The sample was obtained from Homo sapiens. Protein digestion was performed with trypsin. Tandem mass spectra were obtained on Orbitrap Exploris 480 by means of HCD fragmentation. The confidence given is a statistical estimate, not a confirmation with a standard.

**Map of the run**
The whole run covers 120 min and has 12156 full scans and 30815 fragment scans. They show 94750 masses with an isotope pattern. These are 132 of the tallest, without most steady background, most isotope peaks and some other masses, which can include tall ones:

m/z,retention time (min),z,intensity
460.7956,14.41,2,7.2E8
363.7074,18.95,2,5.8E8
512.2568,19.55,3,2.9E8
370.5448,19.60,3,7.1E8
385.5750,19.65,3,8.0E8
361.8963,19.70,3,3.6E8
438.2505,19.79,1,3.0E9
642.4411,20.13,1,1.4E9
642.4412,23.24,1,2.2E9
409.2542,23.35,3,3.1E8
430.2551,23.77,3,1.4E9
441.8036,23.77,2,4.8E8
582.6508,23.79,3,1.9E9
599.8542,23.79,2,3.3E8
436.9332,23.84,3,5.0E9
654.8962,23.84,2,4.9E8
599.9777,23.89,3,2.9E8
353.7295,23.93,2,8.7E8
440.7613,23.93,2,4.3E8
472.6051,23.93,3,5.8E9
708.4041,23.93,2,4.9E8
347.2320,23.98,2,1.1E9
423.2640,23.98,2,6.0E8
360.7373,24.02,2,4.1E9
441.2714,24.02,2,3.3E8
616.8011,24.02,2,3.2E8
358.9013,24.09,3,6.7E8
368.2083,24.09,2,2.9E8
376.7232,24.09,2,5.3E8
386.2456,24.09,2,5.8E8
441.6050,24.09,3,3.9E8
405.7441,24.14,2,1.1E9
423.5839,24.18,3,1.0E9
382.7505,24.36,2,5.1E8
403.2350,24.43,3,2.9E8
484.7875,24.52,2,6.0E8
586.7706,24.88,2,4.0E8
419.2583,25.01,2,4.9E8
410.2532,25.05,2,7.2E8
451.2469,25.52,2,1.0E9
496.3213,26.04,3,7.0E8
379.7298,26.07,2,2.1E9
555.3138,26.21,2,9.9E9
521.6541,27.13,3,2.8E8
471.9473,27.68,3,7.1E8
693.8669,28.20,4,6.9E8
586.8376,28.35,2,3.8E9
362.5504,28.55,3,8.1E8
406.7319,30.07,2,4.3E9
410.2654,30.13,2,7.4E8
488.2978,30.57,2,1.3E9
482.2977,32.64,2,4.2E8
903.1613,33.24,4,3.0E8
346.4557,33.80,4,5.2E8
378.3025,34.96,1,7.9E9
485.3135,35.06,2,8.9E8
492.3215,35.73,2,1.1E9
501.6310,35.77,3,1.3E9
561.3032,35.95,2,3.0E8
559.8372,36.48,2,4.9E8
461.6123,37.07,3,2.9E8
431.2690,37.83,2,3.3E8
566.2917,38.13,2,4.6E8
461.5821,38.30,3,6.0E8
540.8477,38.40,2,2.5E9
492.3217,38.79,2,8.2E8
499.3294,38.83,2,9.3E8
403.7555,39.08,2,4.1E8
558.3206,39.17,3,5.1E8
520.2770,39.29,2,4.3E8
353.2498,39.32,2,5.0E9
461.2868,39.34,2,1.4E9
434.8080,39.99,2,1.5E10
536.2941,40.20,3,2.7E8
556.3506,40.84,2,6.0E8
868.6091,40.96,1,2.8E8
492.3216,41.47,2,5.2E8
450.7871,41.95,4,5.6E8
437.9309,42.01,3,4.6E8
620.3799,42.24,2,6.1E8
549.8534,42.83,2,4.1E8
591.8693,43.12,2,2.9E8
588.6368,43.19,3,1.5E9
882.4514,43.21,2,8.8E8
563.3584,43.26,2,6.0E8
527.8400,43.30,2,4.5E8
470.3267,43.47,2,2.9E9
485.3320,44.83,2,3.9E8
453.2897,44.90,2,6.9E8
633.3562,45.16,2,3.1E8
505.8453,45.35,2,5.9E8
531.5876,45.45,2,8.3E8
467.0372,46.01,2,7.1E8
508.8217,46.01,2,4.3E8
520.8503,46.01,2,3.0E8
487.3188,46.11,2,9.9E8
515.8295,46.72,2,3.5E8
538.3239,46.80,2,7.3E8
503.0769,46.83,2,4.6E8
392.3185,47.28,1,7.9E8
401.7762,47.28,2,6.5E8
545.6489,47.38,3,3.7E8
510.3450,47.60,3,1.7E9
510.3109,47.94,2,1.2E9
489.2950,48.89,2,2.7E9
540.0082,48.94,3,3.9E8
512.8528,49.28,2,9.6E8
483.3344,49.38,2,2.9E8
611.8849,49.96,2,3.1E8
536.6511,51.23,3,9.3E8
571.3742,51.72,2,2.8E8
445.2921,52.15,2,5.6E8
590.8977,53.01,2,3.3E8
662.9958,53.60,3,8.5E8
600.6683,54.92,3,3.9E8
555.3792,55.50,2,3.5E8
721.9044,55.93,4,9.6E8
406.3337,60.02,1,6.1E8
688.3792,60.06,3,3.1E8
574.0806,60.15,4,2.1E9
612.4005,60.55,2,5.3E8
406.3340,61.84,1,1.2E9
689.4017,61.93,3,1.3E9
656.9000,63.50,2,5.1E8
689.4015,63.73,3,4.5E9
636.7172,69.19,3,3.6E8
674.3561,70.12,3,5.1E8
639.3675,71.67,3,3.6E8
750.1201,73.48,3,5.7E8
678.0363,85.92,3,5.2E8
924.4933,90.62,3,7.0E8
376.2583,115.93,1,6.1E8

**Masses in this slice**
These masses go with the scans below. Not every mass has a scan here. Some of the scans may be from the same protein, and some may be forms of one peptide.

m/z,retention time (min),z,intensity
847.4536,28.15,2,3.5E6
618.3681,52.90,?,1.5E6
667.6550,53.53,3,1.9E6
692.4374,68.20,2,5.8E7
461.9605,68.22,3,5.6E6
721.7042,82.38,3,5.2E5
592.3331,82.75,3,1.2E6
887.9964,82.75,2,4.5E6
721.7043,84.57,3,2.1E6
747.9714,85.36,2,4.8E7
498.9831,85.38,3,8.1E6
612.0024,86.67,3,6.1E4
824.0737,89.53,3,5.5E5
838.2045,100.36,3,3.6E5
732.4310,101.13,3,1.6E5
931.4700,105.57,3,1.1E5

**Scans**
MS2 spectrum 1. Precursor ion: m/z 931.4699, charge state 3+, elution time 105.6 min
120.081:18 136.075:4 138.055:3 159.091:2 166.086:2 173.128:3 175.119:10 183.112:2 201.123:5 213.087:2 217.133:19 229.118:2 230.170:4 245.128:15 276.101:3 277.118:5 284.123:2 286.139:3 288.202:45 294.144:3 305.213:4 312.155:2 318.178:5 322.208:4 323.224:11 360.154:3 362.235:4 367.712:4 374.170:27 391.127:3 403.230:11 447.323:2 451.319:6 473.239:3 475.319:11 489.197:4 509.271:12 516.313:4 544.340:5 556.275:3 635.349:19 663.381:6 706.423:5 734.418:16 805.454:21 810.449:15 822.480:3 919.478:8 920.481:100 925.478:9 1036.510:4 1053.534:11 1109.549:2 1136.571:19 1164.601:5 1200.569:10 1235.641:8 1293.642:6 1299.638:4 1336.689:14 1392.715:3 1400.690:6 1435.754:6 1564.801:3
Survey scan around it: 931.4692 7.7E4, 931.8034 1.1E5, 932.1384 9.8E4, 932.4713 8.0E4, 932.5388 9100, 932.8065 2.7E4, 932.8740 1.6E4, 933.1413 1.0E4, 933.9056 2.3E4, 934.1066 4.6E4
Putative peptide: [+304.2071]-GIC[+57.0215]VADPFEVTVM[+15.9949]QDFFIDLR
Estimated confidence: very strong, 99%
Peak annotations: {"y1 +R": 175.119, "y2 +L": 288.202, "y3 +D": 403.230, "y4 +I": 516.313, "y5 +F": 663.381, "y6 +F": 810.449, "y7 +D": 925.478, "y8 +Q": 1053.534, "y9 +M[+15.9949]": 1200.569, "y10 +V": 1299.638, "y11 +T": 1400.690, "b1 +[+304.2071]-G": 362.235, "b2 +I": 475.319, "b3 +C[+57.0215]": 635.349, "b4 +V": 734.418, "b5 +A": 805.454, "b6 +D": 920.481, "b8 +PF": 1164.601, "b9 +E": 1293.642, "b10 +V": 1392.715, "y8-NH3": 1036.510, "y9-CH4SO": 1136.571, "y10-CH4SO": 1235.641, "y11-CH4SO": 1336.689, "y12-CH4SO": 1435.754, "y13-CH4SO": 1564.801, "a2": 447.323, "a4": 706.423, "internal-VT-CO": 173.128, "internal-VT-H2O": 183.112, "internal-VT": 201.123, "internal-DP": 213.087, "internal-PF-CO": 217.133, "internal-EV": 229.118, "internal-PF": 245.128, "internal-M[+15.9949]Q": 276.101, "internal-FE": 277.118, "internal-ADP": 284.123, "internal-VAD": 286.139, "internal-DPF": 360.154, "internal-PFE": 374.170, "internal-M[+15.9949]QD": 391.127, "internal-PFEV": 473.239, "internal-DPFE": 489.197, "imm(F)": 120.081, "intact tag": 305.213}

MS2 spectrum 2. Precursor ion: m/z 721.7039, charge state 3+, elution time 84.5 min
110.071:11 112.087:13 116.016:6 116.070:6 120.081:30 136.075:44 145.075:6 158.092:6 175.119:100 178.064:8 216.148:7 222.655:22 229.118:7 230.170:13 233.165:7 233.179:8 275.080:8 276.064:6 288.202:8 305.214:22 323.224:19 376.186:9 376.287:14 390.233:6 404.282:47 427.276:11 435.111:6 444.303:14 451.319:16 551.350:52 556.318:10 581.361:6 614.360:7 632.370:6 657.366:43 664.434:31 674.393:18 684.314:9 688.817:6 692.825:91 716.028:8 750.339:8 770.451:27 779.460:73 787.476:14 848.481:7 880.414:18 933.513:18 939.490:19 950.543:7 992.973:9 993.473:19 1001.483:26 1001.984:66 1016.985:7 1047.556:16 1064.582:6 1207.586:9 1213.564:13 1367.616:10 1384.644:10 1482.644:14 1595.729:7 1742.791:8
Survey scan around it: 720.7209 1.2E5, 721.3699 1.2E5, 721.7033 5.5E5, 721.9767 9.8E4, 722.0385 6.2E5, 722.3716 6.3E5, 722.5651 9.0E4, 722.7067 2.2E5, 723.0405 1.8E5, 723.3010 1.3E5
Putative peptide: [+304.2071]-VFLDC[+57.0215]C[+57.0215]NYITELRR
Estimated confidence: very strong, 99%
Peak annotations: {"y1 +R": 175.119, "y3 +LR": 444.303, "y3^2": 222.655, "y5 +TE": 674.393, "y6 +I": 787.476, "y7 +Y": 950.543, "y8 +N": 1064.582, "y10 +C[+57.0215]C[+57.0215]": 1384.644, "y10^2": 692.825, "y11^2 +D": 750.339, "y13^2 +FL": 880.414, "b1 +[+304.2071]-V": 404.282, "b2 +F": 551.350, "b3 +L": 664.434, "b4 +D": 779.460, "b5 +C[+57.0215]": 939.490, "b7 +C[+57.0215]N": 1213.564, "y1-NH3": 158.092, "y3-NH3": 427.276, "y4-NH3": 556.318, "y5-NH3": 657.366, "y6-NH3": 770.451, "y7-NH3": 933.513, "y8-NH3": 1047.556, "y9-NH3": 1207.586, "y10-NH3": 1367.616, "y10-NH3^2": 684.314, "y11-NH3": 1482.644, "y12-NH3": 1595.729, "y13-NH3": 1742.791, "a1": 376.287, "prec-NH3^3": 716.028, "internal-LD": 229.118, "internal-C[+57.0215]N": 275.080, "internal-DC[+57.0215]": 276.064, "internal-FLD": 376.186, "internal-C[+57.0215]C[+57.0215]N": 435.111, "imm(R-NH3)": 112.087, "imm(F)": 120.081, "imm(Y)": 136.075, "intact tag": 305.214}

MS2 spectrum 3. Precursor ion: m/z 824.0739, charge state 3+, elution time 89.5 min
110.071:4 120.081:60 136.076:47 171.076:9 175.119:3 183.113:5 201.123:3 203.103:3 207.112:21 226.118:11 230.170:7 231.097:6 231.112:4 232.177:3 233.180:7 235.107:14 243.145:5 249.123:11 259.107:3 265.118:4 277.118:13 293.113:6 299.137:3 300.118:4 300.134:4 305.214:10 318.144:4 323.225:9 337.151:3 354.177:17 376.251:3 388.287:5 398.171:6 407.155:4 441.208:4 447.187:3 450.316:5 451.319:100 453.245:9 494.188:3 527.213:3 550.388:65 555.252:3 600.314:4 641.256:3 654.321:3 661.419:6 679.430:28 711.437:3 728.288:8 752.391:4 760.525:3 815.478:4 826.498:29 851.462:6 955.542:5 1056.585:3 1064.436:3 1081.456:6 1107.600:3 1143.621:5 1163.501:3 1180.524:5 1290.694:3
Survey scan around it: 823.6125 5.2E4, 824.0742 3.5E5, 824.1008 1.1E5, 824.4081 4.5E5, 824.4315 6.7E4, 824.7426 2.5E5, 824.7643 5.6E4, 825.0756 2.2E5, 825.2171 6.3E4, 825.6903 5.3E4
Putative peptide: AYYENSPQQVFSTEFEVK[+304.2071]
Estimated confidence: very strong, 99%
Peak annotations: {"y1 +K[+304.2071]": 451.319, "y2 +V": 550.388, "y3 +E": 679.430, "y4 +F": 826.498, "y5 +E": 955.542, "y6 +T": 1056.585, "y7 +S": 1143.621, "y8 +F": 1290.694, "b2 +AY": 235.107, "b3 +Y": 398.171, "b4 +E": 527.213, "b5 +N": 641.256, "b6 +S": 728.288, "b9 +PQQ": 1081.456, "b10 +V": 1180.524, "y3-H2O": 661.419, "b9-NH3": 1064.436, "b10-NH3": 1163.501, "a2": 207.112, "internal-TE-CO": 203.103, "internal-PQ": 226.118, "internal-TE": 231.097, "internal-EF-CO": 249.123, "internal-EF-H2O": 259.107, "internal-YE-CO": 265.118, "internal-EF": 277.118, "internal-YE": 293.113, "internal-NSP": 299.137, "internal-PQQ": 354.177, "internal-YEN": 407.155, "internal-SPQQ": 441.208, "internal-PQQV": 453.245, "internal-YENS": 494.188, "internal-PQQVF": 600.314, "imm(F)": 120.081, "imm(Y)": 136.076, "intact tag": 305.214}

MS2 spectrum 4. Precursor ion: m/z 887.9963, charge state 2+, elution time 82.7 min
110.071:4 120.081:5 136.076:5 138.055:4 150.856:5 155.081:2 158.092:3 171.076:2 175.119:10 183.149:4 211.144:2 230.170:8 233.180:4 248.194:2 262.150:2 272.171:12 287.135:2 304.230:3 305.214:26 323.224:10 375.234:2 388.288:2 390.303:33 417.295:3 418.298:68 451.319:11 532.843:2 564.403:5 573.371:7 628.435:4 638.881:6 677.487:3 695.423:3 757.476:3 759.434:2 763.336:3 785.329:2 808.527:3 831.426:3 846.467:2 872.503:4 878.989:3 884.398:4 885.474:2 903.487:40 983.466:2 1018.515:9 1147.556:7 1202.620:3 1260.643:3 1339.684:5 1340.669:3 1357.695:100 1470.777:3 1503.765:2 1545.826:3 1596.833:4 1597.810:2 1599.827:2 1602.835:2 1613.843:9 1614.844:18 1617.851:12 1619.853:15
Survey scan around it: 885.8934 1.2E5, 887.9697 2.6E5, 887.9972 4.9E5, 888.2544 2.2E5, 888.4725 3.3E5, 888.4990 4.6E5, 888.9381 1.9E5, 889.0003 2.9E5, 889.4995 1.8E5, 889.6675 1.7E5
Putative peptide: [+304.2071]-IPIEDGSGEVVLSR
Estimated confidence: very strong, 99%
Peak annotations: {"y1 +R": 175.119, "y2 +S": 262.150, "y3 +L": 375.234, "y5 +VV": 573.371, "y7 +GE": 759.434, "y8 +S": 846.467, "y9 +G": 903.487, "y10 +D": 1018.515, "y11 +E": 1147.556, "y12 +I": 1260.643, "y13 +P": 1357.695, "b1 +[+304.2071]-I": 418.298, "b3 +PI": 628.435, "b4 +E": 757.476, "b5 +D": 872.503, "b9": 1202.620, "y1-NH3": 158.092, "y9-H2O": 885.474, "y13-H2O": 1339.684, "y13-NH3": 1340.669, "a1": 390.303, "prec-H2O^2": 878.989, "internal-PI-CO": 183.149, "internal-PI": 211.144, "intact tag": 305.214}

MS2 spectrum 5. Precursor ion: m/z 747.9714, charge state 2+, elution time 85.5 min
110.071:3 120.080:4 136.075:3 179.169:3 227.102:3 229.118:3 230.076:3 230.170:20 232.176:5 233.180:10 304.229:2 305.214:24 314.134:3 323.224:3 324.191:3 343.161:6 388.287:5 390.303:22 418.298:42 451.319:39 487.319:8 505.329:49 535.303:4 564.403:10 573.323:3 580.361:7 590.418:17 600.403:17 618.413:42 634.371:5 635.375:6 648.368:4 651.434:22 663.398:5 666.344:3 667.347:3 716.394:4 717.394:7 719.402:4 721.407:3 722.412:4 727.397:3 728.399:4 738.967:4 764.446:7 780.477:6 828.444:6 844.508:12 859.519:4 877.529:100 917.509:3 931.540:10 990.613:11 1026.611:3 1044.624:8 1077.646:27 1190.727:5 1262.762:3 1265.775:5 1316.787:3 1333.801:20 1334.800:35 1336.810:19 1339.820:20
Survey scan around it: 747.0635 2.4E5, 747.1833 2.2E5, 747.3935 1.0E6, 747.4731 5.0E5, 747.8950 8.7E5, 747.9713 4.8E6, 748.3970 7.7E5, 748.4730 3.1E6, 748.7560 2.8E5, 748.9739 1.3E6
Putative peptide: [+304.2071]-ISLPESLK[+304.2071]
Estimated confidence: very strong, 98%
Peak annotations: {"y1 +K[+304.2071]": 451.319, "y2 +L": 564.403, "y3 +S": 651.434, "y4 +E": 780.477, "y5 +P": 877.529, "y6 +L": 990.613, "y7 +S": 1077.646, "b1 +[+304.2071]-I": 418.298, "b2 +S": 505.329, "b3 +L": 618.413, "b5 +PE": 844.508, "b6 +S": 931.540, "b7 +L": 1044.624, "y5-H2O": 859.519, "b2-H2O": 487.319, "b3-H2O": 600.403, "b7-H2O": 1026.611, "a1": 390.303, "a3": 590.418, "prec-H2O^2": 738.967, "internal-PE": 227.102, "internal-PES": 314.134, "intact tag": 305.214}

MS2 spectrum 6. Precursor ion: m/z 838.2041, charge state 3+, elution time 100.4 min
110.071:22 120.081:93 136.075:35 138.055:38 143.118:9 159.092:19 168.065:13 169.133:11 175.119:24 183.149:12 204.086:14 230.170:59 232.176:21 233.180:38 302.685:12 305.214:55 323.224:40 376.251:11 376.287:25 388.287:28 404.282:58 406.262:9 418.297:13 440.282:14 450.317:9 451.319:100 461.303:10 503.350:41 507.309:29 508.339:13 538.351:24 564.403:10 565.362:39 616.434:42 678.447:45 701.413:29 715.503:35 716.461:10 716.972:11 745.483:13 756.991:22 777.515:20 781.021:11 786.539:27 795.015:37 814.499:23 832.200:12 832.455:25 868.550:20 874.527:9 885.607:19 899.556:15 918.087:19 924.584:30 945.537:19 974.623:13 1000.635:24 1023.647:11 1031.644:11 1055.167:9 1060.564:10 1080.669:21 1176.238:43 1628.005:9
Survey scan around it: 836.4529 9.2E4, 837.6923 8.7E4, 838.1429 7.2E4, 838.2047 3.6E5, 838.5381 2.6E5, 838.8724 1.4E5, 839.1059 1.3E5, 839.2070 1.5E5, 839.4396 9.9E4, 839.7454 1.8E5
Putative peptide: [+304.2071]-VVLVAVDK[+304.2071]GVFVLNK[+304.2071]
Estimated confidence: very strong, 99%
Peak annotations: {"y1 +K[+304.2071]": 451.319, "y2 +N": 565.362, "y3 +L": 678.447, "y4 +V": 777.515, "y5 +F": 924.584, "y6 +V": 1023.647, "y7 +G": 1080.669, "y8^2 +K[+304.2071]": 756.991, "y9 +D": 1628.005, "y9^2": 814.499, "y11^2 +AV": 899.556, "y14^2 +VLV": 1055.167, "b1 +[+304.2071]-V": 404.282, "b2 +V": 503.350, "b3 +L": 616.434, "b4 +V": 715.503, "b5 +A": 786.539, "b6 +V": 885.607, "b7 +D": 1000.635, "b8^2 +K[+304.2071]": 716.972, "b9^2 +G": 745.483, "b10^2 +V": 795.015, "b11^2 +F": 868.550, "b12^2 +V": 918.087, "b13^2 +L": 974.623, "b14^2 +N": 1031.644, "a1": 376.287, "prec-H2O^3": 832.200, "imm(F)": 120.081, "intact tag": 305.214}

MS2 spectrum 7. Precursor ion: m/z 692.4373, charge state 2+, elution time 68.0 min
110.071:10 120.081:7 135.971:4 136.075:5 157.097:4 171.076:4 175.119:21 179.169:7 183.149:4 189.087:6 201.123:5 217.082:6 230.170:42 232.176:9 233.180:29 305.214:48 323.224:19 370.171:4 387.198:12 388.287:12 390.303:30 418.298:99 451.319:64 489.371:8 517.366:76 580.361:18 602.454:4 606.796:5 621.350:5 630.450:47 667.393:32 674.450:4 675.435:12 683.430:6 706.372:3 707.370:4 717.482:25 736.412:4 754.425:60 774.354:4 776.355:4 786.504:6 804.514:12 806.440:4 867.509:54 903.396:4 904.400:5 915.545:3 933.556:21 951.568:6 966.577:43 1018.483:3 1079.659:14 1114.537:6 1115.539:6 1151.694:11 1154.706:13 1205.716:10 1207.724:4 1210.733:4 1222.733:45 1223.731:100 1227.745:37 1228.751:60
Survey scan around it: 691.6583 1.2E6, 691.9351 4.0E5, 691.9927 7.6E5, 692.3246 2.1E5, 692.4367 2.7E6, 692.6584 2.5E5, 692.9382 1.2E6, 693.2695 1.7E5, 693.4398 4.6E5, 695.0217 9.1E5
Putative peptide: [+304.2071]-LVLSSEK[+304.2071]
Estimated confidence: very strong, 98%
Peak annotations: {"y1 +K[+304.2071]": 451.319, "y2 +E": 580.361, "y3 +S": 667.393, "y4 +S": 754.425, "y5 +L": 867.509, "y6 +V": 966.577, "b1 +[+304.2071]-L": 418.298, "b2 +V": 517.366, "b3 +L": 630.450, "b4 +S": 717.482, "b5 +S": 804.514, "b6 +E": 933.556, "y4-H2O": 736.412, "b5-H2O": 786.504, "b6-H2O": 915.545, "a1": 390.303, "a2": 489.371, "a3": 602.454, "prec-H2O^2": 683.430, "internal-SE-CO": 189.087, "internal-LS": 201.123, "internal-SE": 217.082, "intact tag": 305.214}

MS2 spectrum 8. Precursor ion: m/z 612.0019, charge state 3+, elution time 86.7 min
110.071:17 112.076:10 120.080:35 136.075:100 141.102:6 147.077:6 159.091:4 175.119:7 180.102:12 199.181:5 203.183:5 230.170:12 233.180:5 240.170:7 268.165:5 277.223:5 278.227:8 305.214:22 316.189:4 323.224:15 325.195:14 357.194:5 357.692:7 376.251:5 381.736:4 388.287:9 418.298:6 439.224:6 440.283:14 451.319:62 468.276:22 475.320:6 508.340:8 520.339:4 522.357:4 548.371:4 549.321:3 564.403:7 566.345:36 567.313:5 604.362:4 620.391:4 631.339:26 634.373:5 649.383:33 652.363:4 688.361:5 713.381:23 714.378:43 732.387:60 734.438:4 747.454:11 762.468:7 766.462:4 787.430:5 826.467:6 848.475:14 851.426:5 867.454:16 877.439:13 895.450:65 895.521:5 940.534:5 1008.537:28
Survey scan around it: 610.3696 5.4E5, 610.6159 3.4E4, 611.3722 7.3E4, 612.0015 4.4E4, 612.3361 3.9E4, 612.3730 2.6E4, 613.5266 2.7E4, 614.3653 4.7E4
Putative peptide: [+304.2071]-YYTYLIM[+15.9949]N[+0.9840]K[+304.2071]
Estimated confidence: very strong, 99%
Peak annotations: {"y1 +K[+304.2071]": 451.319, "y2 +N[+0.9840]": 566.345, "y3 +M[+15.9949]": 713.381, "y3^2": 357.194, "y4 +I": 826.467, "b1 +[+304.2071]-Y": 468.276, "b2 +Y": 631.339, "b3 +T": 732.387, "b4 +Y": 895.450, "b5 +L": 1008.537, "y2-NH3": 549.321, "y3-CH4SO": 649.383, "y3-CH4SO^2": 325.195, "y4-CH4SO": 762.468, "b3-H2O": 714.378, "b4-H2O": 877.439, "a1": 440.283, "a4": 867.454, "imm(Y)": 136.075, "intact tag": 305.214}

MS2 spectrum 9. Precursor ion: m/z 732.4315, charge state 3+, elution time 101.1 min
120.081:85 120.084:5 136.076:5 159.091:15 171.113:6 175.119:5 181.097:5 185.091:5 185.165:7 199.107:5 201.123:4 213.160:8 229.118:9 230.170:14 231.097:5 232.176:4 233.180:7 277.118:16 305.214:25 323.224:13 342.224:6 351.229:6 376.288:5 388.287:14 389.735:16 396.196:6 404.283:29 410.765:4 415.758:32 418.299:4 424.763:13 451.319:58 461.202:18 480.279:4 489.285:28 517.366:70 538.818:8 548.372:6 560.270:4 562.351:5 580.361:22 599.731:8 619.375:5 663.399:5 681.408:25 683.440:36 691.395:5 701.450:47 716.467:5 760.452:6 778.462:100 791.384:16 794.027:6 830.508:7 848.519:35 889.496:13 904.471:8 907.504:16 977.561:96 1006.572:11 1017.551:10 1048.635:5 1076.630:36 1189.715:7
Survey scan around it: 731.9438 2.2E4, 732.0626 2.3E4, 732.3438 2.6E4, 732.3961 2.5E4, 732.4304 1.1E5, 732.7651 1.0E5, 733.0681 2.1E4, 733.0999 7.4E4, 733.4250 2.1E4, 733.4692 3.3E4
Putative peptide: [+304.2071]-VLPSFEVIVEPTEK[+304.2071]
Estimated confidence: very strong, 99%
Peak annotations: {"y1 +K[+304.2071]": 451.319, "y2 +E": 580.361, "y3 +T": 681.408, "y4 +P": 778.462, "y4^2": 389.735, "y5 +E": 907.504, "y6 +V": 1006.572, "b1 +[+304.2071]-V": 404.283, "b2 +L": 517.366, "b4 +PS": 701.450, "b5 +F": 848.519, "b6 +E": 977.561, "b7 +V": 1076.630, "b8 +I": 1189.715, "y2-H2O": 562.351, "y3-H2O": 663.399, "y4-H2O": 760.452, "y5-H2O": 889.496, "b4-H2O": 683.440, "b5-H2O": 830.508, "a1": 376.288, "a7": 1048.635, "internal-PT-CO": 171.113, "internal-PT-H2O": 181.097, "internal-PS": 185.091, "internal-VI-CO": 185.165, "internal-PT": 199.107, "internal-EV-CO": 201.123, "internal-VI": 213.160, "internal-EV": 229.118, "internal-TE": 231.097, "internal-FE": 277.118, "internal-PSFE": 461.202, "internal-PSFEV": 560.270, "imm(F)": 120.081, "intact tag": 305.214}

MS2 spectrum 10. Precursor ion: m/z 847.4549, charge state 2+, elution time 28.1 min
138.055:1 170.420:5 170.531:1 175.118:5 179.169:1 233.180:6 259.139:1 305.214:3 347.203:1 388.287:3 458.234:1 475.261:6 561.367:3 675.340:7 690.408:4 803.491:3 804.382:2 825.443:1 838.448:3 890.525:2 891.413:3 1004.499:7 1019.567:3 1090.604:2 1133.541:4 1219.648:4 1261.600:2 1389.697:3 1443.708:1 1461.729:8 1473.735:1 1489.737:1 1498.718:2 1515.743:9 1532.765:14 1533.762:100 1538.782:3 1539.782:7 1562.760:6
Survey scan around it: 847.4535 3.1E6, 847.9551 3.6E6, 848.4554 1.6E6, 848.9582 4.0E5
Putative peptide: K[+304.2071]QELSEAEQATR
Estimated confidence: weak, 60%
Also possible: [+304.2071]-KQELSEAEQATR, weak, 40%
The fragments leave the site open.
Peak annotations for the leading candidate: {"y1 +R": 175.118, "y3 +AT": 347.203, "y4 +Q": 475.261, "y6 +AE": 675.340, "y7 +E": 804.382, "y8 +S": 891.413, "y9 +L": 1004.499, "y10 +E": 1133.541, "y11 +Q": 1261.600, "b2 +K[+304.2071]Q": 561.367, "b3 +E": 690.408, "b4 +L": 803.491, "b5 +S": 890.525, "b6 +E": 1019.567, "b7 +A": 1090.604, "b8 +E": 1219.648, "y2-NH3": 259.139, "y4-NH3": 458.234, "prec-H2O^2": 838.448, "intact tag": 305.214}

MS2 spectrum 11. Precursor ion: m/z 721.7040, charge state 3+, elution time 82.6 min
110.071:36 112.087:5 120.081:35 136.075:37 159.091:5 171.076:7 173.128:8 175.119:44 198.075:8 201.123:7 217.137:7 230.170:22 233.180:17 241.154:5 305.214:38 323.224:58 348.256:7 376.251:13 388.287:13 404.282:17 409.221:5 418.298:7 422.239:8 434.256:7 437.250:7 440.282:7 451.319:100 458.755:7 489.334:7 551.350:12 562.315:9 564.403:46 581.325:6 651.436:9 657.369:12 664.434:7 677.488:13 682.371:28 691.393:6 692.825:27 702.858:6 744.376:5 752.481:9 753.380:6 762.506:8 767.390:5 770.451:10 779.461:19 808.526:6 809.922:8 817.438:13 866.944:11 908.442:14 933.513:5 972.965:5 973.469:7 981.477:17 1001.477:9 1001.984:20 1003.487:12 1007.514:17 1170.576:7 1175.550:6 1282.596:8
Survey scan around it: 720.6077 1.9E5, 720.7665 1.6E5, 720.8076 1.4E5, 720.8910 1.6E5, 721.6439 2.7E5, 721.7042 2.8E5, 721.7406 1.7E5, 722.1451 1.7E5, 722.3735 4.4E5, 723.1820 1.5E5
Same precursor as scan 2, but 2 min earlier. The peaks in common include scan 2's b1, b2, b3, b4, y1 and y10^2.
Putative peptide: [+304.2071]-VFLDC[+57.0215]C[+57.0215]NYITELRR
Estimated confidence: strong, 90%
Peak annotations: {"y1 +R": 175.119, "y10^2": 692.825, "b1 +[+304.2071]-V": 404.282, "b2 +F": 551.350, "b3 +L": 664.434, "b4 +D": 779.461, "y5-NH3": 657.369, "y6-NH3": 770.451, "y7-NH3": 933.513, "imm(R-NH3)": 112.087, "imm(F)": 120.081, "imm(Y)": 136.075, "intact tag": 305.214}

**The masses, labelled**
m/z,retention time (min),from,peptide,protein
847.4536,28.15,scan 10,K[+304.2071]QELSEAEQATR (site uncertain),C3
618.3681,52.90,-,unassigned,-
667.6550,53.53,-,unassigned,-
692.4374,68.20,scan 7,[+304.2071]-LVLSSEK[+304.2071],C3 (or a close relative)
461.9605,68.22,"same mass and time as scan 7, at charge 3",[+304.2071]-LVLSSEK[+304.2071],C3 (or a close relative)
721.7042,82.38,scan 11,[+304.2071]-VFLDC[+57.0215]C[+57.0215]NYITELRR,C3
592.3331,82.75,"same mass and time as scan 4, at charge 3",[+304.2071]-IPIEDGSGEVVLSR,C3
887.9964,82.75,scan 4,[+304.2071]-IPIEDGSGEVVLSR,C3
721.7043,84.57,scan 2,[+304.2071]-VFLDC[+57.0215]C[+57.0215]NYITELRR,C3
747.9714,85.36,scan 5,[+304.2071]-ISLPESLK[+304.2071],C3 (or a close relative)
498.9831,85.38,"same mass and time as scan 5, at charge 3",[+304.2071]-ISLPESLK[+304.2071],C3 (or a close relative)
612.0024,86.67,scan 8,[+304.2071]-YYTYLIM[+15.9949]N[+0.9840]K[+304.2071],C3
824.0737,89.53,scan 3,AYYENSPQQVFSTEFEVK[+304.2071],C3
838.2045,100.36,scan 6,[+304.2071]-VVLVAVDK[+304.2071]GVFVLNK[+304.2071],C3
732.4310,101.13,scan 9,[+304.2071]-VLPSFEVIVEPTEK[+304.2071],C3
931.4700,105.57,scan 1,[+304.2071]-GIC[+57.0215]VADPFEVTVM[+15.9949]QDFFIDLR,C3

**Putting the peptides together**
- Scans 1, 2, 3, 4, 5, 6, 7, 8, 9, 10 and 11: 10 peptides of Complement C3 (C3, P01024). These scans cover residues 67-73, 208-225, 228-241, 282-289, 291-304, 428-439, 489-497, 593-607, 723-736 and 814-834 of its 1663 residues. 2 of the peptides could also come from a close relative.